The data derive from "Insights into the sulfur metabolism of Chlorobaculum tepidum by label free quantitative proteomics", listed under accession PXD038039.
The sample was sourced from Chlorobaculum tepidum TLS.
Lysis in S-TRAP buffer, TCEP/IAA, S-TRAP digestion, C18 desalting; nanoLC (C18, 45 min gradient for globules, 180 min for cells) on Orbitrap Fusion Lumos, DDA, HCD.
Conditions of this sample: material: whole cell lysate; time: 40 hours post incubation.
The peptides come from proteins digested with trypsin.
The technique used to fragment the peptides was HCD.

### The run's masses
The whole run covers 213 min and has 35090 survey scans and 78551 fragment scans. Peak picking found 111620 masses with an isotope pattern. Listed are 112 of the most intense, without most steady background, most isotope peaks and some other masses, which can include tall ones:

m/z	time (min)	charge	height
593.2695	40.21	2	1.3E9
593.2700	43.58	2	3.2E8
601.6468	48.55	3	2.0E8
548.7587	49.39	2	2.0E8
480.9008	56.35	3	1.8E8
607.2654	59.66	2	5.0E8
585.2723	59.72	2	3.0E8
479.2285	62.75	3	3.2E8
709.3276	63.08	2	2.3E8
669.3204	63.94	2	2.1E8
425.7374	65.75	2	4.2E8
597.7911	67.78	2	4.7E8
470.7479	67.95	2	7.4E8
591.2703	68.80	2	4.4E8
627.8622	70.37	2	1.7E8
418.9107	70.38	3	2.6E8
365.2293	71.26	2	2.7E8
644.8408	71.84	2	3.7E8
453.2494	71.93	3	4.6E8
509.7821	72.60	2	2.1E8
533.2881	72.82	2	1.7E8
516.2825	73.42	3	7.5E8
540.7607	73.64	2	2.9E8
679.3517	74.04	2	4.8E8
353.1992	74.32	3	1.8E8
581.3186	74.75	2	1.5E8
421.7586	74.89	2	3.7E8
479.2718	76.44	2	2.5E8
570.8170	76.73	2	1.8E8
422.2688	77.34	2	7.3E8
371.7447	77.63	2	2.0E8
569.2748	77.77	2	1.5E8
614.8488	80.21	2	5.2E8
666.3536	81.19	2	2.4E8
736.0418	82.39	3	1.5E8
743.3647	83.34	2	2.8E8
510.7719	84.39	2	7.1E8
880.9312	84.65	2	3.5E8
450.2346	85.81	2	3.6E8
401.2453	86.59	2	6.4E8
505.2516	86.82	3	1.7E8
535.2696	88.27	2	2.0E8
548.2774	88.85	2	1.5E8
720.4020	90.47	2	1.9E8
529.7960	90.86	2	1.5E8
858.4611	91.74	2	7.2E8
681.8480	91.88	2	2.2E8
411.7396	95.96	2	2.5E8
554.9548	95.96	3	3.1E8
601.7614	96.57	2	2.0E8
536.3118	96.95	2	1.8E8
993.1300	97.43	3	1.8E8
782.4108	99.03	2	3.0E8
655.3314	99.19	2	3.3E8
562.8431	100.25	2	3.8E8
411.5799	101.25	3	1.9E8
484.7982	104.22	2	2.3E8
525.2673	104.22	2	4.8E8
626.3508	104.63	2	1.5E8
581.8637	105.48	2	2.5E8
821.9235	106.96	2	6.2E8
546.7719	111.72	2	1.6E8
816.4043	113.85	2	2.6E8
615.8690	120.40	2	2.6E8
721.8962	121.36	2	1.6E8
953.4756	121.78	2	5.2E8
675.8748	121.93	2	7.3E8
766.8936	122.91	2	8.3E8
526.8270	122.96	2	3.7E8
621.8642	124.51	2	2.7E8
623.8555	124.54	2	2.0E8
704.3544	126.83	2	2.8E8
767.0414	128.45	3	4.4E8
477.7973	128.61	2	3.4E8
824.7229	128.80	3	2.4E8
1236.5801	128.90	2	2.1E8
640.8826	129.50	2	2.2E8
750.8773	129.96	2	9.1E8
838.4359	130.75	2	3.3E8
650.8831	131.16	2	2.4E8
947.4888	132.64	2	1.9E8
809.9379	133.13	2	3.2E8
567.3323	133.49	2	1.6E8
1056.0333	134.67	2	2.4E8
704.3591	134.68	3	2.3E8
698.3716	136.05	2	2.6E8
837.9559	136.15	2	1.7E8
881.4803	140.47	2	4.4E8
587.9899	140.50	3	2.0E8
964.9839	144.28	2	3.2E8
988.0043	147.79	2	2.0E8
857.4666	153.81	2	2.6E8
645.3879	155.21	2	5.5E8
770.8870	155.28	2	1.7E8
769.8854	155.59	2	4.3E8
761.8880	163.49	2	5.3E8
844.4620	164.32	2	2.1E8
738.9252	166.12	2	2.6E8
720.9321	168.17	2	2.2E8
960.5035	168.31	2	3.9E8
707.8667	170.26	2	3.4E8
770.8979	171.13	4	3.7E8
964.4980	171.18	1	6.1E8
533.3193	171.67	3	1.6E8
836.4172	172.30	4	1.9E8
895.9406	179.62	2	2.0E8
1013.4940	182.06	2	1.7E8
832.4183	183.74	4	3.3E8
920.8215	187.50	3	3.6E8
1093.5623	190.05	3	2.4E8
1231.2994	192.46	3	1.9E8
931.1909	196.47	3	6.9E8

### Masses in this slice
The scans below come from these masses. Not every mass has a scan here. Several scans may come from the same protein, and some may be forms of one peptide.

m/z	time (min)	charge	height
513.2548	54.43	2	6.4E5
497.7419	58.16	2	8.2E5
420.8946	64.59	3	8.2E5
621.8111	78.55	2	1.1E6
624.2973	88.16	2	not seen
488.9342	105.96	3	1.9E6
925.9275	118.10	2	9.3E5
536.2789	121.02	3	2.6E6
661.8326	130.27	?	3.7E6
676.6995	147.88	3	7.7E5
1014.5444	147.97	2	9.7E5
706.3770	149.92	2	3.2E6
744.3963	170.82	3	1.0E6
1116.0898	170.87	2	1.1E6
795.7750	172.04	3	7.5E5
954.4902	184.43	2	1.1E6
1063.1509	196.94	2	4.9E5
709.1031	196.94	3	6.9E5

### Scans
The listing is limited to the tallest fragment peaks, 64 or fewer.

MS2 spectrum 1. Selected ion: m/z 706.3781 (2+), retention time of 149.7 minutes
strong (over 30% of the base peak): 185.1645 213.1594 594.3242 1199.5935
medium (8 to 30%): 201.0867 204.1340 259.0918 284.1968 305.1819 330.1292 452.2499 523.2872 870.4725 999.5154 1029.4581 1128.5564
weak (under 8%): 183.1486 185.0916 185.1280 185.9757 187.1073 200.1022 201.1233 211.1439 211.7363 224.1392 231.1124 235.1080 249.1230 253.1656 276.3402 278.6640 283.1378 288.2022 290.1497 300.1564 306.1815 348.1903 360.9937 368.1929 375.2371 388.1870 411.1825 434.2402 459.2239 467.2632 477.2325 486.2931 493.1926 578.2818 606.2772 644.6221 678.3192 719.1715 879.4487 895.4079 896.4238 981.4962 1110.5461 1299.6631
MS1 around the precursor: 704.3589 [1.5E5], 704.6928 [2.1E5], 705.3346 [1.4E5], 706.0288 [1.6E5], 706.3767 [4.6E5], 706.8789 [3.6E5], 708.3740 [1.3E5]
Best hit: LVAEEYLAAFTGK - 99%
From: Glutamate racemase (murI, Q8KFN8)
Labelled peaks: {"185.13": "internal LA", "185.16": "a2", "187.11": "y2-17", "201.09": "internal AE", "204.13": "y2", "213.16": "b2", "231.11": "internal FT-18", "249.12": "internal FT", "259.09": "internal EE", "284.20": "b3", "290.15": "internal AAF", "300.16": "internal VAE", "305.18": "y3", "330.13": "internal AEE", "348.19": "internal YLA", "434.24": "y4-18", "452.25": "y4", "477.23": "internal EYLA", "493.19": "internal AEEY", "523.29": "y5", "594.32": "y6", "870.47": "y8", "981.50": "y9-18", "999.52": "y9", "1110.55": "y10-18", "1128.56": "y10", "1199.59": "y11"}

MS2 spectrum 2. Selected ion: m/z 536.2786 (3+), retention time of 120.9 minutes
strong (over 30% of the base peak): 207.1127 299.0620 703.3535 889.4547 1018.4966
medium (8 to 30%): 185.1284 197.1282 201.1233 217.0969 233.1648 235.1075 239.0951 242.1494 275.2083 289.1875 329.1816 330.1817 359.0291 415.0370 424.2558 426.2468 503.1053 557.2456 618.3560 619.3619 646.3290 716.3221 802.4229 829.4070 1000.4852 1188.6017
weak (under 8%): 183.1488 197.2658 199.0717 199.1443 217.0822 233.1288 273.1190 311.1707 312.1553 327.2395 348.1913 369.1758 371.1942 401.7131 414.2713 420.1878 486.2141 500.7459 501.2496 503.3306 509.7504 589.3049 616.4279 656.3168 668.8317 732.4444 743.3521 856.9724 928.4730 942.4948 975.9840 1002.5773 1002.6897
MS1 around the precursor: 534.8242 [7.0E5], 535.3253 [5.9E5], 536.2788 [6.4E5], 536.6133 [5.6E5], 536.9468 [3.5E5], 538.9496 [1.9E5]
Best hit: FSLAGIESVGGYHAAK - 99%
From: YfhO family protein (CT2205, Q8KAF7)
Labelled peaks: {"185.13": "internal LA", "199.07": "internal ES-18", "201.12": "y2-17", "207.11": "a2", "217.08": "internal ES", "217.10": "b2-18", "235.11": "b2", "242.15": "internal LAG", "289.19": "y3", "329.18": "internal SLAG", "330.18": "b3-18", "348.19": "b3", "371.19": "internal AGIE", "401.71": "y8^2", "426.25": "y4", "500.75": "y10-18^2", "501.25": "y10-18^2 M+1", "509.75": "y10^2", "589.30": "y5", "646.33": "y6", "703.35": "y7", "802.42": "y8", "889.45": "y9", "1000.49": "y10-18", "1018.50": "y10", "1188.60": "y12"}

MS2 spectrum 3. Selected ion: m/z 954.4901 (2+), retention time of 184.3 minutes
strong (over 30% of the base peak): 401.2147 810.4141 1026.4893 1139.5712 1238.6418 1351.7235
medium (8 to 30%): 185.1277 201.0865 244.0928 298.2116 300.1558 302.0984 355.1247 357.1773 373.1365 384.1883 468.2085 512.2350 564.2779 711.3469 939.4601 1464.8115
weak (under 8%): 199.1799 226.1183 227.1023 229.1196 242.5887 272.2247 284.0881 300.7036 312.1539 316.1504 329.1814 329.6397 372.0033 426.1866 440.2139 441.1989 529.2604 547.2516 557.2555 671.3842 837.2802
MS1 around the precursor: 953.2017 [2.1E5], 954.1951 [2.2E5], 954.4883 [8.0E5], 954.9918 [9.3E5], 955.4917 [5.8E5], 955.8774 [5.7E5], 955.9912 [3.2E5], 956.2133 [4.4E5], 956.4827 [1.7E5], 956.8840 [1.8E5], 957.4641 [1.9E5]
Best hit: AEGDALLVLSEVFYPER - 99%
From: YfhO family protein (CT2205, Q8KAF7)
Labelled peaks: {"185.13": "internal AL", "201.09": "b2", "227.10": "internal PE", "229.12": "internal EV", "244.09": "internal GDA", "284.09": "internal EGD-18", "298.21": "internal ALL", "300.16": "internal DAL", "302.10": "internal EGD", "316.15": "internal SEV", "355.12": "b4-18", "357.18": "internal GDAL", "373.14": "b4", "384.19": "y3-17", "401.21": "y3", "529.26": "a6", "547.25": "y4-17", "557.26": "b6", "564.28": "y4", "711.35": "y5", "810.41": "y6", "939.46": "y7", "1026.49": "y8", "1139.57": "y9", "1238.64": "y10", "1351.72": "y11", "1464.81": "y12"}

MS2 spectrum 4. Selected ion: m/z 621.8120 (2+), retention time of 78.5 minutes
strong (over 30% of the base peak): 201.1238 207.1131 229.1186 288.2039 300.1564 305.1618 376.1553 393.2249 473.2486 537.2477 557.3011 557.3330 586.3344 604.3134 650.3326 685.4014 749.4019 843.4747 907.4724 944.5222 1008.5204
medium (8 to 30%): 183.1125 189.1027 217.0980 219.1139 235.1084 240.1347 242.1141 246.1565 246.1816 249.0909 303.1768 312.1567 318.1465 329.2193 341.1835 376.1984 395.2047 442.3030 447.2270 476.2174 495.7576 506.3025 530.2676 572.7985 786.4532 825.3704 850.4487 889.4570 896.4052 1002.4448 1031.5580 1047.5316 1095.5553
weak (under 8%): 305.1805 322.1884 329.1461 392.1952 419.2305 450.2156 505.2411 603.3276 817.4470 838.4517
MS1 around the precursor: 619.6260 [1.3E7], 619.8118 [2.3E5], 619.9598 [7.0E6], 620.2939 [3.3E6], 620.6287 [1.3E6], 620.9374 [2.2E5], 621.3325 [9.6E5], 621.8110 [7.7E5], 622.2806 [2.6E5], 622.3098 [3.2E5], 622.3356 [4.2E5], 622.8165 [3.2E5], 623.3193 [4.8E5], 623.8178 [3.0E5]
Best hit: FSTGTVLSM[+15.9949]QR - 99%
From: YfhO family protein (CT2205, Q8KAF7)
Labelled peaks: {"207.11": "a2", "217.10": "b2-18", "235.11": "b2", "303.18": "y2", "318.15": "b3-18", "447.23": "internal VLSM[+15.9949]", "450.22": "y3", "473.25": "y4-64", "476.22": "b5-18", "495.76": "y9-18^2", "537.25": "y4", "586.33": "y5-64", "650.33": "y5", "685.40": "y6-64", "749.40": "y6", "786.45": "y7-64", "843.47": "y8-64", "850.45": "y7", "889.46": "y8-18", "907.47": "y8", "944.52": "y9-64", "1008.52": "y9", "1031.56": "y10-64", "1095.56": "y10"}

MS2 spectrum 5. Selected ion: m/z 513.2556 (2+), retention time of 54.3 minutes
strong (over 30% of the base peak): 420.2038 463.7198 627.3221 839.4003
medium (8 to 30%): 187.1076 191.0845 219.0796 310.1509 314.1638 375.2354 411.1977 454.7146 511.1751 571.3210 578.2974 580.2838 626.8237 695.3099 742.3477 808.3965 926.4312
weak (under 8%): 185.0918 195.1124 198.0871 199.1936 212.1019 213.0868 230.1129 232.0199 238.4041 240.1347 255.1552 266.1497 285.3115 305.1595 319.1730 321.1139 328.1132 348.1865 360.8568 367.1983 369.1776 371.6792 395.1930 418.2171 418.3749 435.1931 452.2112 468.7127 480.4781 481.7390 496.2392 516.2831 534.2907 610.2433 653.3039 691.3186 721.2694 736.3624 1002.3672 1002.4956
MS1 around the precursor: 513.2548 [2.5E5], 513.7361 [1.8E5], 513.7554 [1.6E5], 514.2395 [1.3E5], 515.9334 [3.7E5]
Best hit: VSPDDHSLR - 99%
From: YfhO family protein (CT2205, Q8KAF7)
Labelled peaks: {"185.09": "internal SP", "187.11": "b2", "213.09": "internal PD", "266.15": "b3-18", "305.16": "y5-18^2", "314.16": "y5^2", "328.11": "internal PDD", "371.68": "y6^2", "375.24": "y3", "411.20": "y7-18^2", "420.20": "y7^2", "454.71": "y8-18^2", "463.72": "y8^2", "627.32": "y5", "742.35": "y6", "839.40": "y7", "926.43": "y8"}

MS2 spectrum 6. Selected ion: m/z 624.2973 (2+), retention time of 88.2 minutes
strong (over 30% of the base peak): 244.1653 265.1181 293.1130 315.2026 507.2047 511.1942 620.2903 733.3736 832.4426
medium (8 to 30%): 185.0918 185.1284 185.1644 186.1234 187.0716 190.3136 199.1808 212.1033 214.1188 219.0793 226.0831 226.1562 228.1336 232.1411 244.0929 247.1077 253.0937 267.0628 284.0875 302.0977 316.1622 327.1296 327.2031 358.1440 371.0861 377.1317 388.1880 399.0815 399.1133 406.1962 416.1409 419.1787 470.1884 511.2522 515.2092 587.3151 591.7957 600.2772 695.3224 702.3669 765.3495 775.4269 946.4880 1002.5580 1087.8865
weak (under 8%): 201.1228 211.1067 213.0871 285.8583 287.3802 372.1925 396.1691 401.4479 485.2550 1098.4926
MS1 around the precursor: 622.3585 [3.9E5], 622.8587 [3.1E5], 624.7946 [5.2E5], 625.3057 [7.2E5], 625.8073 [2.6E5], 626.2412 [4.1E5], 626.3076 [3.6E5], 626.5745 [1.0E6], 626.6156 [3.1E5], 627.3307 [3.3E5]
Best hit: no peptide assigned

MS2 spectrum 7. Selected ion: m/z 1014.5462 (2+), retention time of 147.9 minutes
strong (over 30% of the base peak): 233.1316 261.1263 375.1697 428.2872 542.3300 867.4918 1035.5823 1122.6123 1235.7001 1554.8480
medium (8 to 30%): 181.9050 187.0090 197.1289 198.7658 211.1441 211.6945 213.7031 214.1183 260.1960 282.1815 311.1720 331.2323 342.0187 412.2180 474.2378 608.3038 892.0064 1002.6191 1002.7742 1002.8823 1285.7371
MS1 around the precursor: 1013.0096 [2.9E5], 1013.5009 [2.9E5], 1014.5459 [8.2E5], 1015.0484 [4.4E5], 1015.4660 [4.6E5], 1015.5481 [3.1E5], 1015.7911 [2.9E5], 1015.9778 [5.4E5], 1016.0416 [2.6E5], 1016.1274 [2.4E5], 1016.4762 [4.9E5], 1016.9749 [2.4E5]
Best hit: M[+15.9949]LNVGYVLSPAPIDNPALK - 99%
From: YfhO family protein (CT2205, Q8KAF7)
Labelled peaks: {"197.13": "b2-64", "211.14": "internal PI", "214.12": "internal NV", "233.13": "a2", "260.20": "y2", "261.13": "b2", "282.18": "internal API", "311.17": "b3-64", "331.23": "y3", "375.17": "b3", "428.29": "y4", "474.24": "b4", "542.33": "y5", "608.30": "internal PAPIDN", "867.49": "y8", "1035.58": "y10", "1122.61": "y11", "1235.70": "y12", "1554.85": "y15"}

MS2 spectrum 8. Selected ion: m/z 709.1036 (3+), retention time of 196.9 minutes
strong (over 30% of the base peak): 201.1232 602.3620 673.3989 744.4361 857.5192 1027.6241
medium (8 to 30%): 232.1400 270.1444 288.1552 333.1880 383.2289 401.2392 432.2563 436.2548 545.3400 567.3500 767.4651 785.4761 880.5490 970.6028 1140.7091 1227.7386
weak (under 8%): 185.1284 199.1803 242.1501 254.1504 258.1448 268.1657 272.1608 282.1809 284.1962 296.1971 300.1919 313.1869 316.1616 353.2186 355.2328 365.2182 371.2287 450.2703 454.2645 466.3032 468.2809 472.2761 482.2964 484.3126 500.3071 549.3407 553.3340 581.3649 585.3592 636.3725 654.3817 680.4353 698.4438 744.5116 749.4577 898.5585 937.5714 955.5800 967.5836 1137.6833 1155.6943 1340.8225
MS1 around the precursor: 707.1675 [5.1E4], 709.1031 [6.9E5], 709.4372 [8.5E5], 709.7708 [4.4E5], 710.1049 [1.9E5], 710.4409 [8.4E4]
Best hit: TVSLVATLLSIGLIAAGIVTGR - 99%
From: YfhO family protein (CT2205, Q8KAF7)
Labelled peaks: {"185.13": "internal IA", "201.12": "b2", "232.14": "y2", "242.15": "internal AGI", "254.15": "internal VAT-18", "258.14": "internal SIG", "270.14": "b3-18", "272.16": "internal VAT", "282.18": "internal VSL-18", "284.20": "internal LVA", "288.16": "b3", "300.19": "internal VSL", "313.19": "internal IAAG", "316.16": "y3-17", "333.19": "y3", "355.23": "internal GLIA", "371.23": "internal SLVA", "383.23": "b4-18", "401.24": "b4", "432.26": "y4", "482.30": "b5-18", "500.31": "b5", "545.34": "y5", "553.33": "b6-18", "602.36": "y6", "654.38": "b7-18", "673.40": "y7", "744.44": "y8", "767.47": "b8-18", "785.48": "b8", "857.52": "y9", "880.55": "b9-18", "898.56": "b9", "967.58": "b10-18", "970.60": "y10", "1027.62": "y11", "1137.68": "b12-18", "1140.71": "y12", "1155.69": "b12", "1227.74": "y13", "1340.82": "y14"}

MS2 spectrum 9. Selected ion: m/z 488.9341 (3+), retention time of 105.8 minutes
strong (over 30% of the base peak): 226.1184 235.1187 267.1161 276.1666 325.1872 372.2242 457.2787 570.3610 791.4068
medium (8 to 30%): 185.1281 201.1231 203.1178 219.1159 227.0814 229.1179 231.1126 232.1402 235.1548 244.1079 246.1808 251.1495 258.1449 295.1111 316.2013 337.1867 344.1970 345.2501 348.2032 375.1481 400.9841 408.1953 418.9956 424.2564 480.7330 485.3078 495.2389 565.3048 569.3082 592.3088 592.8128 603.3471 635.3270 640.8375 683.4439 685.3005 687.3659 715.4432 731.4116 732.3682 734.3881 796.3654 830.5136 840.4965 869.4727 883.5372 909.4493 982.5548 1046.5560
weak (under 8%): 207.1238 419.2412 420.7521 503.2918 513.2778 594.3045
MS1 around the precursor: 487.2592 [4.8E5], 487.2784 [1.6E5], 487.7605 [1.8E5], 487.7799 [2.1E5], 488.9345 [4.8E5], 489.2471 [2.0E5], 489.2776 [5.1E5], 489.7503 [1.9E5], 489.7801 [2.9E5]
Best hit: ALPHLM[+15.9949]VSDLPQK - 90%
From: Glutamate racemase (murI, Q8KFN8)
Labelled peaks: {"185.13": "b2", "258.14": "y2-17", "372.22": "y3", "419.24": "b4", "485.31": "y4", "592.31": "y10^2", "592.81": "y10^2 M+1", "640.84": "y11^2", "687.37": "y6", "869.47": "y8-64", "982.55": "y9-64", "1046.56": "y9"}
Probable second peptide in the scan: M[+15.9949]FLPQVVK (2+), giving y2 246.18, b2 295.11, y3 345.25, b3 408.20, y5 570.36, y6 683.44, y7 830.51

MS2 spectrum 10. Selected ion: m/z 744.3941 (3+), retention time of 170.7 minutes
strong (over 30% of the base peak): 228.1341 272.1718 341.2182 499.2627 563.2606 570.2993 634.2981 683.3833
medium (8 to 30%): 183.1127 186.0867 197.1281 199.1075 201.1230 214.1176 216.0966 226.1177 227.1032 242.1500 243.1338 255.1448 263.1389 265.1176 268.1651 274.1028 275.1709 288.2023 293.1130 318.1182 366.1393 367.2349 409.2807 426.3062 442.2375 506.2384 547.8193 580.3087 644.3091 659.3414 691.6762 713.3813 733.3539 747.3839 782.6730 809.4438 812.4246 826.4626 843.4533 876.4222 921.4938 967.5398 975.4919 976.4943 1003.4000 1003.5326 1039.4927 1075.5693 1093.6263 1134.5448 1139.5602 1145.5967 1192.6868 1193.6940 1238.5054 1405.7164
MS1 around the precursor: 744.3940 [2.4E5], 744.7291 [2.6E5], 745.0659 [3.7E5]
Best hit: LNLISGEVPVAVYELAGSM[+15.9949]PR - 99%
From: YfhO family protein (CT2205, Q8KAF7)
Labelled peaks: {"216.10": "internal AGS", "228.13": "b2", "242.15": "internal LAG", "255.14": "y2-17", "268.17": "internal PVA", "272.17": "y2", "274.10": "internal SGE", "341.22": "b3", "367.23": "internal VPVA", "442.24": "y4-64", "499.26": "y5-64", "506.24": "y4", "563.26": "y5", "570.30": "y6-64", "634.30": "y6", "659.34": "internal PVAVYE", "683.38": "y7-64", "747.38": "y7", "809.44": "b8-17", "812.42": "y8-64", "826.46": "b8", "876.42": "y8", "975.49": "y9-64", "976.49": "y9-64 M+1", "1039.49": "y9", "1093.63": "b11", "1145.60": "y11-64", "1192.69": "b12", "1405.72": "y13"}

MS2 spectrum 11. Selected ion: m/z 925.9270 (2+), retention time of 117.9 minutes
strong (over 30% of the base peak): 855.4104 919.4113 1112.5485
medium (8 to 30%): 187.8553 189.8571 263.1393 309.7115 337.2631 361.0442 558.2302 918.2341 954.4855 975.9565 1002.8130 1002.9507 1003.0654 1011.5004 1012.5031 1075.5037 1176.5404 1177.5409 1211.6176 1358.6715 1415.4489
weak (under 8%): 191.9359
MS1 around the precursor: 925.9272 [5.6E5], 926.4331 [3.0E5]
Best hit: GADGGAFVTGVPWQGM[+15.9949]ER - 60%
From: YfhO family protein (CT2205, Q8KAF7), if the peptide is right
Labelled peaks: {"558.23": "b7-18", "855.41": "y7-64", "919.41": "y7", "954.49": "y8-64", "1011.50": "b12-18", "1012.50": "b12-18 M+1", "1075.50": "y9", "1112.55": "y10-64", "1176.54": "y10", "1177.54": "y10 M+1", "1211.62": "y11-64"}

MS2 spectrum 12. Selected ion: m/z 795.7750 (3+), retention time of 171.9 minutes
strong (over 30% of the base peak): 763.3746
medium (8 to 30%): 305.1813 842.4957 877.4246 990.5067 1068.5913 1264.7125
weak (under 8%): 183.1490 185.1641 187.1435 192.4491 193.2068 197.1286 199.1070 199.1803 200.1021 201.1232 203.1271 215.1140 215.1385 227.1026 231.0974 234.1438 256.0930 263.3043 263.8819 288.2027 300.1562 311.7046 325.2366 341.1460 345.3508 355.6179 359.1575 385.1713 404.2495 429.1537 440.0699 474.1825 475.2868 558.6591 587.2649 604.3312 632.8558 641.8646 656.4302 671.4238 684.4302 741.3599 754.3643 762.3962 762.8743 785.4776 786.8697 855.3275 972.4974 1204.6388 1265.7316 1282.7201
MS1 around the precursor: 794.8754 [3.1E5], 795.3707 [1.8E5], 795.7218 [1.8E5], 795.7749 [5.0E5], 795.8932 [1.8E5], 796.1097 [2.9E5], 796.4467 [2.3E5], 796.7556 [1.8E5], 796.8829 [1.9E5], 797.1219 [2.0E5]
Best hit: KIIESITGPEITIIDSAEAVASK - 99%
From: Glutamate racemase (murI, Q8KFN8)
Labelled peaks: {"234.14": "y2", "300.16": "internal EAV", "305.18": "y3", "359.16": "internal SAEA", "385.17": "internal TGPE", "404.25": "y4", "475.29": "y5", "604.33": "y6", "632.86": "b12-18^2", "641.86": "b12^2", "656.43": "a6", "684.43": "b6", "762.40": "y8", "785.48": "b7", "842.50": "b8", "877.42": "y9", "972.50": "y10-18", "990.51": "y10", "1068.59": "b10", "1204.64": "y12", "1264.71": "b12-18", "1282.72": "b12"}

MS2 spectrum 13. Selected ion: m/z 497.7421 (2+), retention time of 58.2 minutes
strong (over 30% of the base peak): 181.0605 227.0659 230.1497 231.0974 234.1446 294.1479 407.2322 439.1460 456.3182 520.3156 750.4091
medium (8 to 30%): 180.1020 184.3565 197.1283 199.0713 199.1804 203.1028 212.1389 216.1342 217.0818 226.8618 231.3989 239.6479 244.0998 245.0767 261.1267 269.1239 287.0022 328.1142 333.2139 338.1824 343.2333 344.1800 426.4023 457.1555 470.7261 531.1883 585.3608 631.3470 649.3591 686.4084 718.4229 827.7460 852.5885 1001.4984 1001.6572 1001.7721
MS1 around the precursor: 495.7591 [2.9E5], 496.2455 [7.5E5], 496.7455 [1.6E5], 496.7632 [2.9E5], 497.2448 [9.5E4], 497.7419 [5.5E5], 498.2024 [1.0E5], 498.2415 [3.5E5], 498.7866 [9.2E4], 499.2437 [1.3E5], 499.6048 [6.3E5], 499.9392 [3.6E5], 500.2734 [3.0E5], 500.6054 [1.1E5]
Best hit: EDTELLM[+15.9949]K - 99%
From: Glutamate racemase (murI, Q8KFN8)
Labelled peaks: {"217.08": "a2", "227.07": "b2-18", "230.15": "y2-64", "245.08": "b2", "294.15": "y2", "328.11": "b3-18", "343.23": "y3-64", "344.18": "internal TEL", "407.23": "y3", "456.32": "y4-64", "457.16": "b4-18", "520.32": "y4", "585.36": "y5-64", "631.35": "y5-18", "649.36": "y5", "686.41": "y6-64", "750.41": "y6"}

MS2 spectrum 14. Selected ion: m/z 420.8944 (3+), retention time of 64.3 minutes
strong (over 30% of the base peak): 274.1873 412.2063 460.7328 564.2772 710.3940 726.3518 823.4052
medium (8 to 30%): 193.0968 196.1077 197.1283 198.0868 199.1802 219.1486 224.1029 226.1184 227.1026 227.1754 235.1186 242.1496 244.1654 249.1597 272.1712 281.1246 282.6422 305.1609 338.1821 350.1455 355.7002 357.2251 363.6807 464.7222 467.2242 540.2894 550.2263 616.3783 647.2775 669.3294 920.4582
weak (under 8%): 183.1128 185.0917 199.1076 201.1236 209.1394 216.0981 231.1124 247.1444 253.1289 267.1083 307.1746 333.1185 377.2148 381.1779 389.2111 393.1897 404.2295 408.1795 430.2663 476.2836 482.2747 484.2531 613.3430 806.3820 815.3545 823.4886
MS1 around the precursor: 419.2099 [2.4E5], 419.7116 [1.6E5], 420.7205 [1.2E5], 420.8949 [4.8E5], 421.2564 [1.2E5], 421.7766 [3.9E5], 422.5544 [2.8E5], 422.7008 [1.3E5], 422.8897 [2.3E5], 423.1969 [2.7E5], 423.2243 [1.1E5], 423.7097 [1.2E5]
Best hit: GIAVPPGEHEVR - 99%
From: YfhO family protein (CT2205, Q8KAF7)
Labelled peaks: {"197.13": "internal VP", "242.15": "b3", "267.11": "internal EH", "274.19": "y2", "363.68": "y6^2", "381.18": "internal PPGE", "412.21": "y7^2", "460.73": "y8^2", "540.29": "y4", "550.23": "internal PGEHE", "647.28": "internal PPGEHE", "669.33": "y5", "726.35": "y6", "806.38": "y7-17", "823.41": "y7", "920.46": "y8"}

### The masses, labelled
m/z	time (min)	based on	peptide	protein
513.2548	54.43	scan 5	VSPDDHSLR	YfhO family protein (Q8KAF7)
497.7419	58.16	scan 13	EDTELLM[+15.9949]K	murI
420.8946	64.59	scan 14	GIAVPPGEHEVR	YfhO family protein (Q8KAF7)
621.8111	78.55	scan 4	FSTGTVLSM[+15.9949]QR	YfhO family protein (Q8KAF7)
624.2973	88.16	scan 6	unassigned	-
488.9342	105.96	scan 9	ALPHLM[+15.9949]VSDLPQK	murI
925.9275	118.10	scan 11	GADGGAFVTGVPWQGM[+15.9949]ER (uncertain)	YfhO family protein (Q8KAF7), if the peptide is right
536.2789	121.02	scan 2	FSLAGIESVGGYHAAK	YfhO family protein (Q8KAF7)
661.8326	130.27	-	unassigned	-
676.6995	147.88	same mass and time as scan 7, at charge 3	M[+15.9949]LNVGYVLSPAPIDNPALK	YfhO family protein (Q8KAF7)
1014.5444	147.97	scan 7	M[+15.9949]LNVGYVLSPAPIDNPALK	YfhO family protein (Q8KAF7)
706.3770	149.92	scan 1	LVAEEYLAAFTGK	murI
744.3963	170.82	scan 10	LNLISGEVPVAVYELAGSM[+15.9949]PR	YfhO family protein (Q8KAF7)
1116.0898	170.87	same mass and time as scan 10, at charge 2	LNLISGEVPVAVYELAGSM[+15.9949]PR	YfhO family protein (Q8KAF7)
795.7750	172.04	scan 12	KIIESITGPEITIIDSAEAVASK	murI
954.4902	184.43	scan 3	AEGDALLVLSEVFYPER	YfhO family protein (Q8KAF7)
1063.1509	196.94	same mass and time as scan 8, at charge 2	TVSLVATLLSIGLIAAGIVTGR	YfhO family protein (Q8KAF7)
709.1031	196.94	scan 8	TVSLVATLLSIGLIAAGIVTGR	YfhO family protein (Q8KAF7)

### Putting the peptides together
- Scans 1, 9, 12 and 13: 4 peptides of Glutamate racemase (murI, Q8KFN8). These scans cover residues 62-69, 170-182, 199-221 and 239-251 of its 272 residues.
- Scans 2, 3, 4, 5, 7, 8, 10 and 14: 8 peptides of YfhO family protein (CT2205, Q8KAF7). These scans cover residues 501-509, 553-568, 590-608, 615-635, 678-688, 699-715, 736-747 and 760-781 of its 793 residues. Scan 11 may belong here too.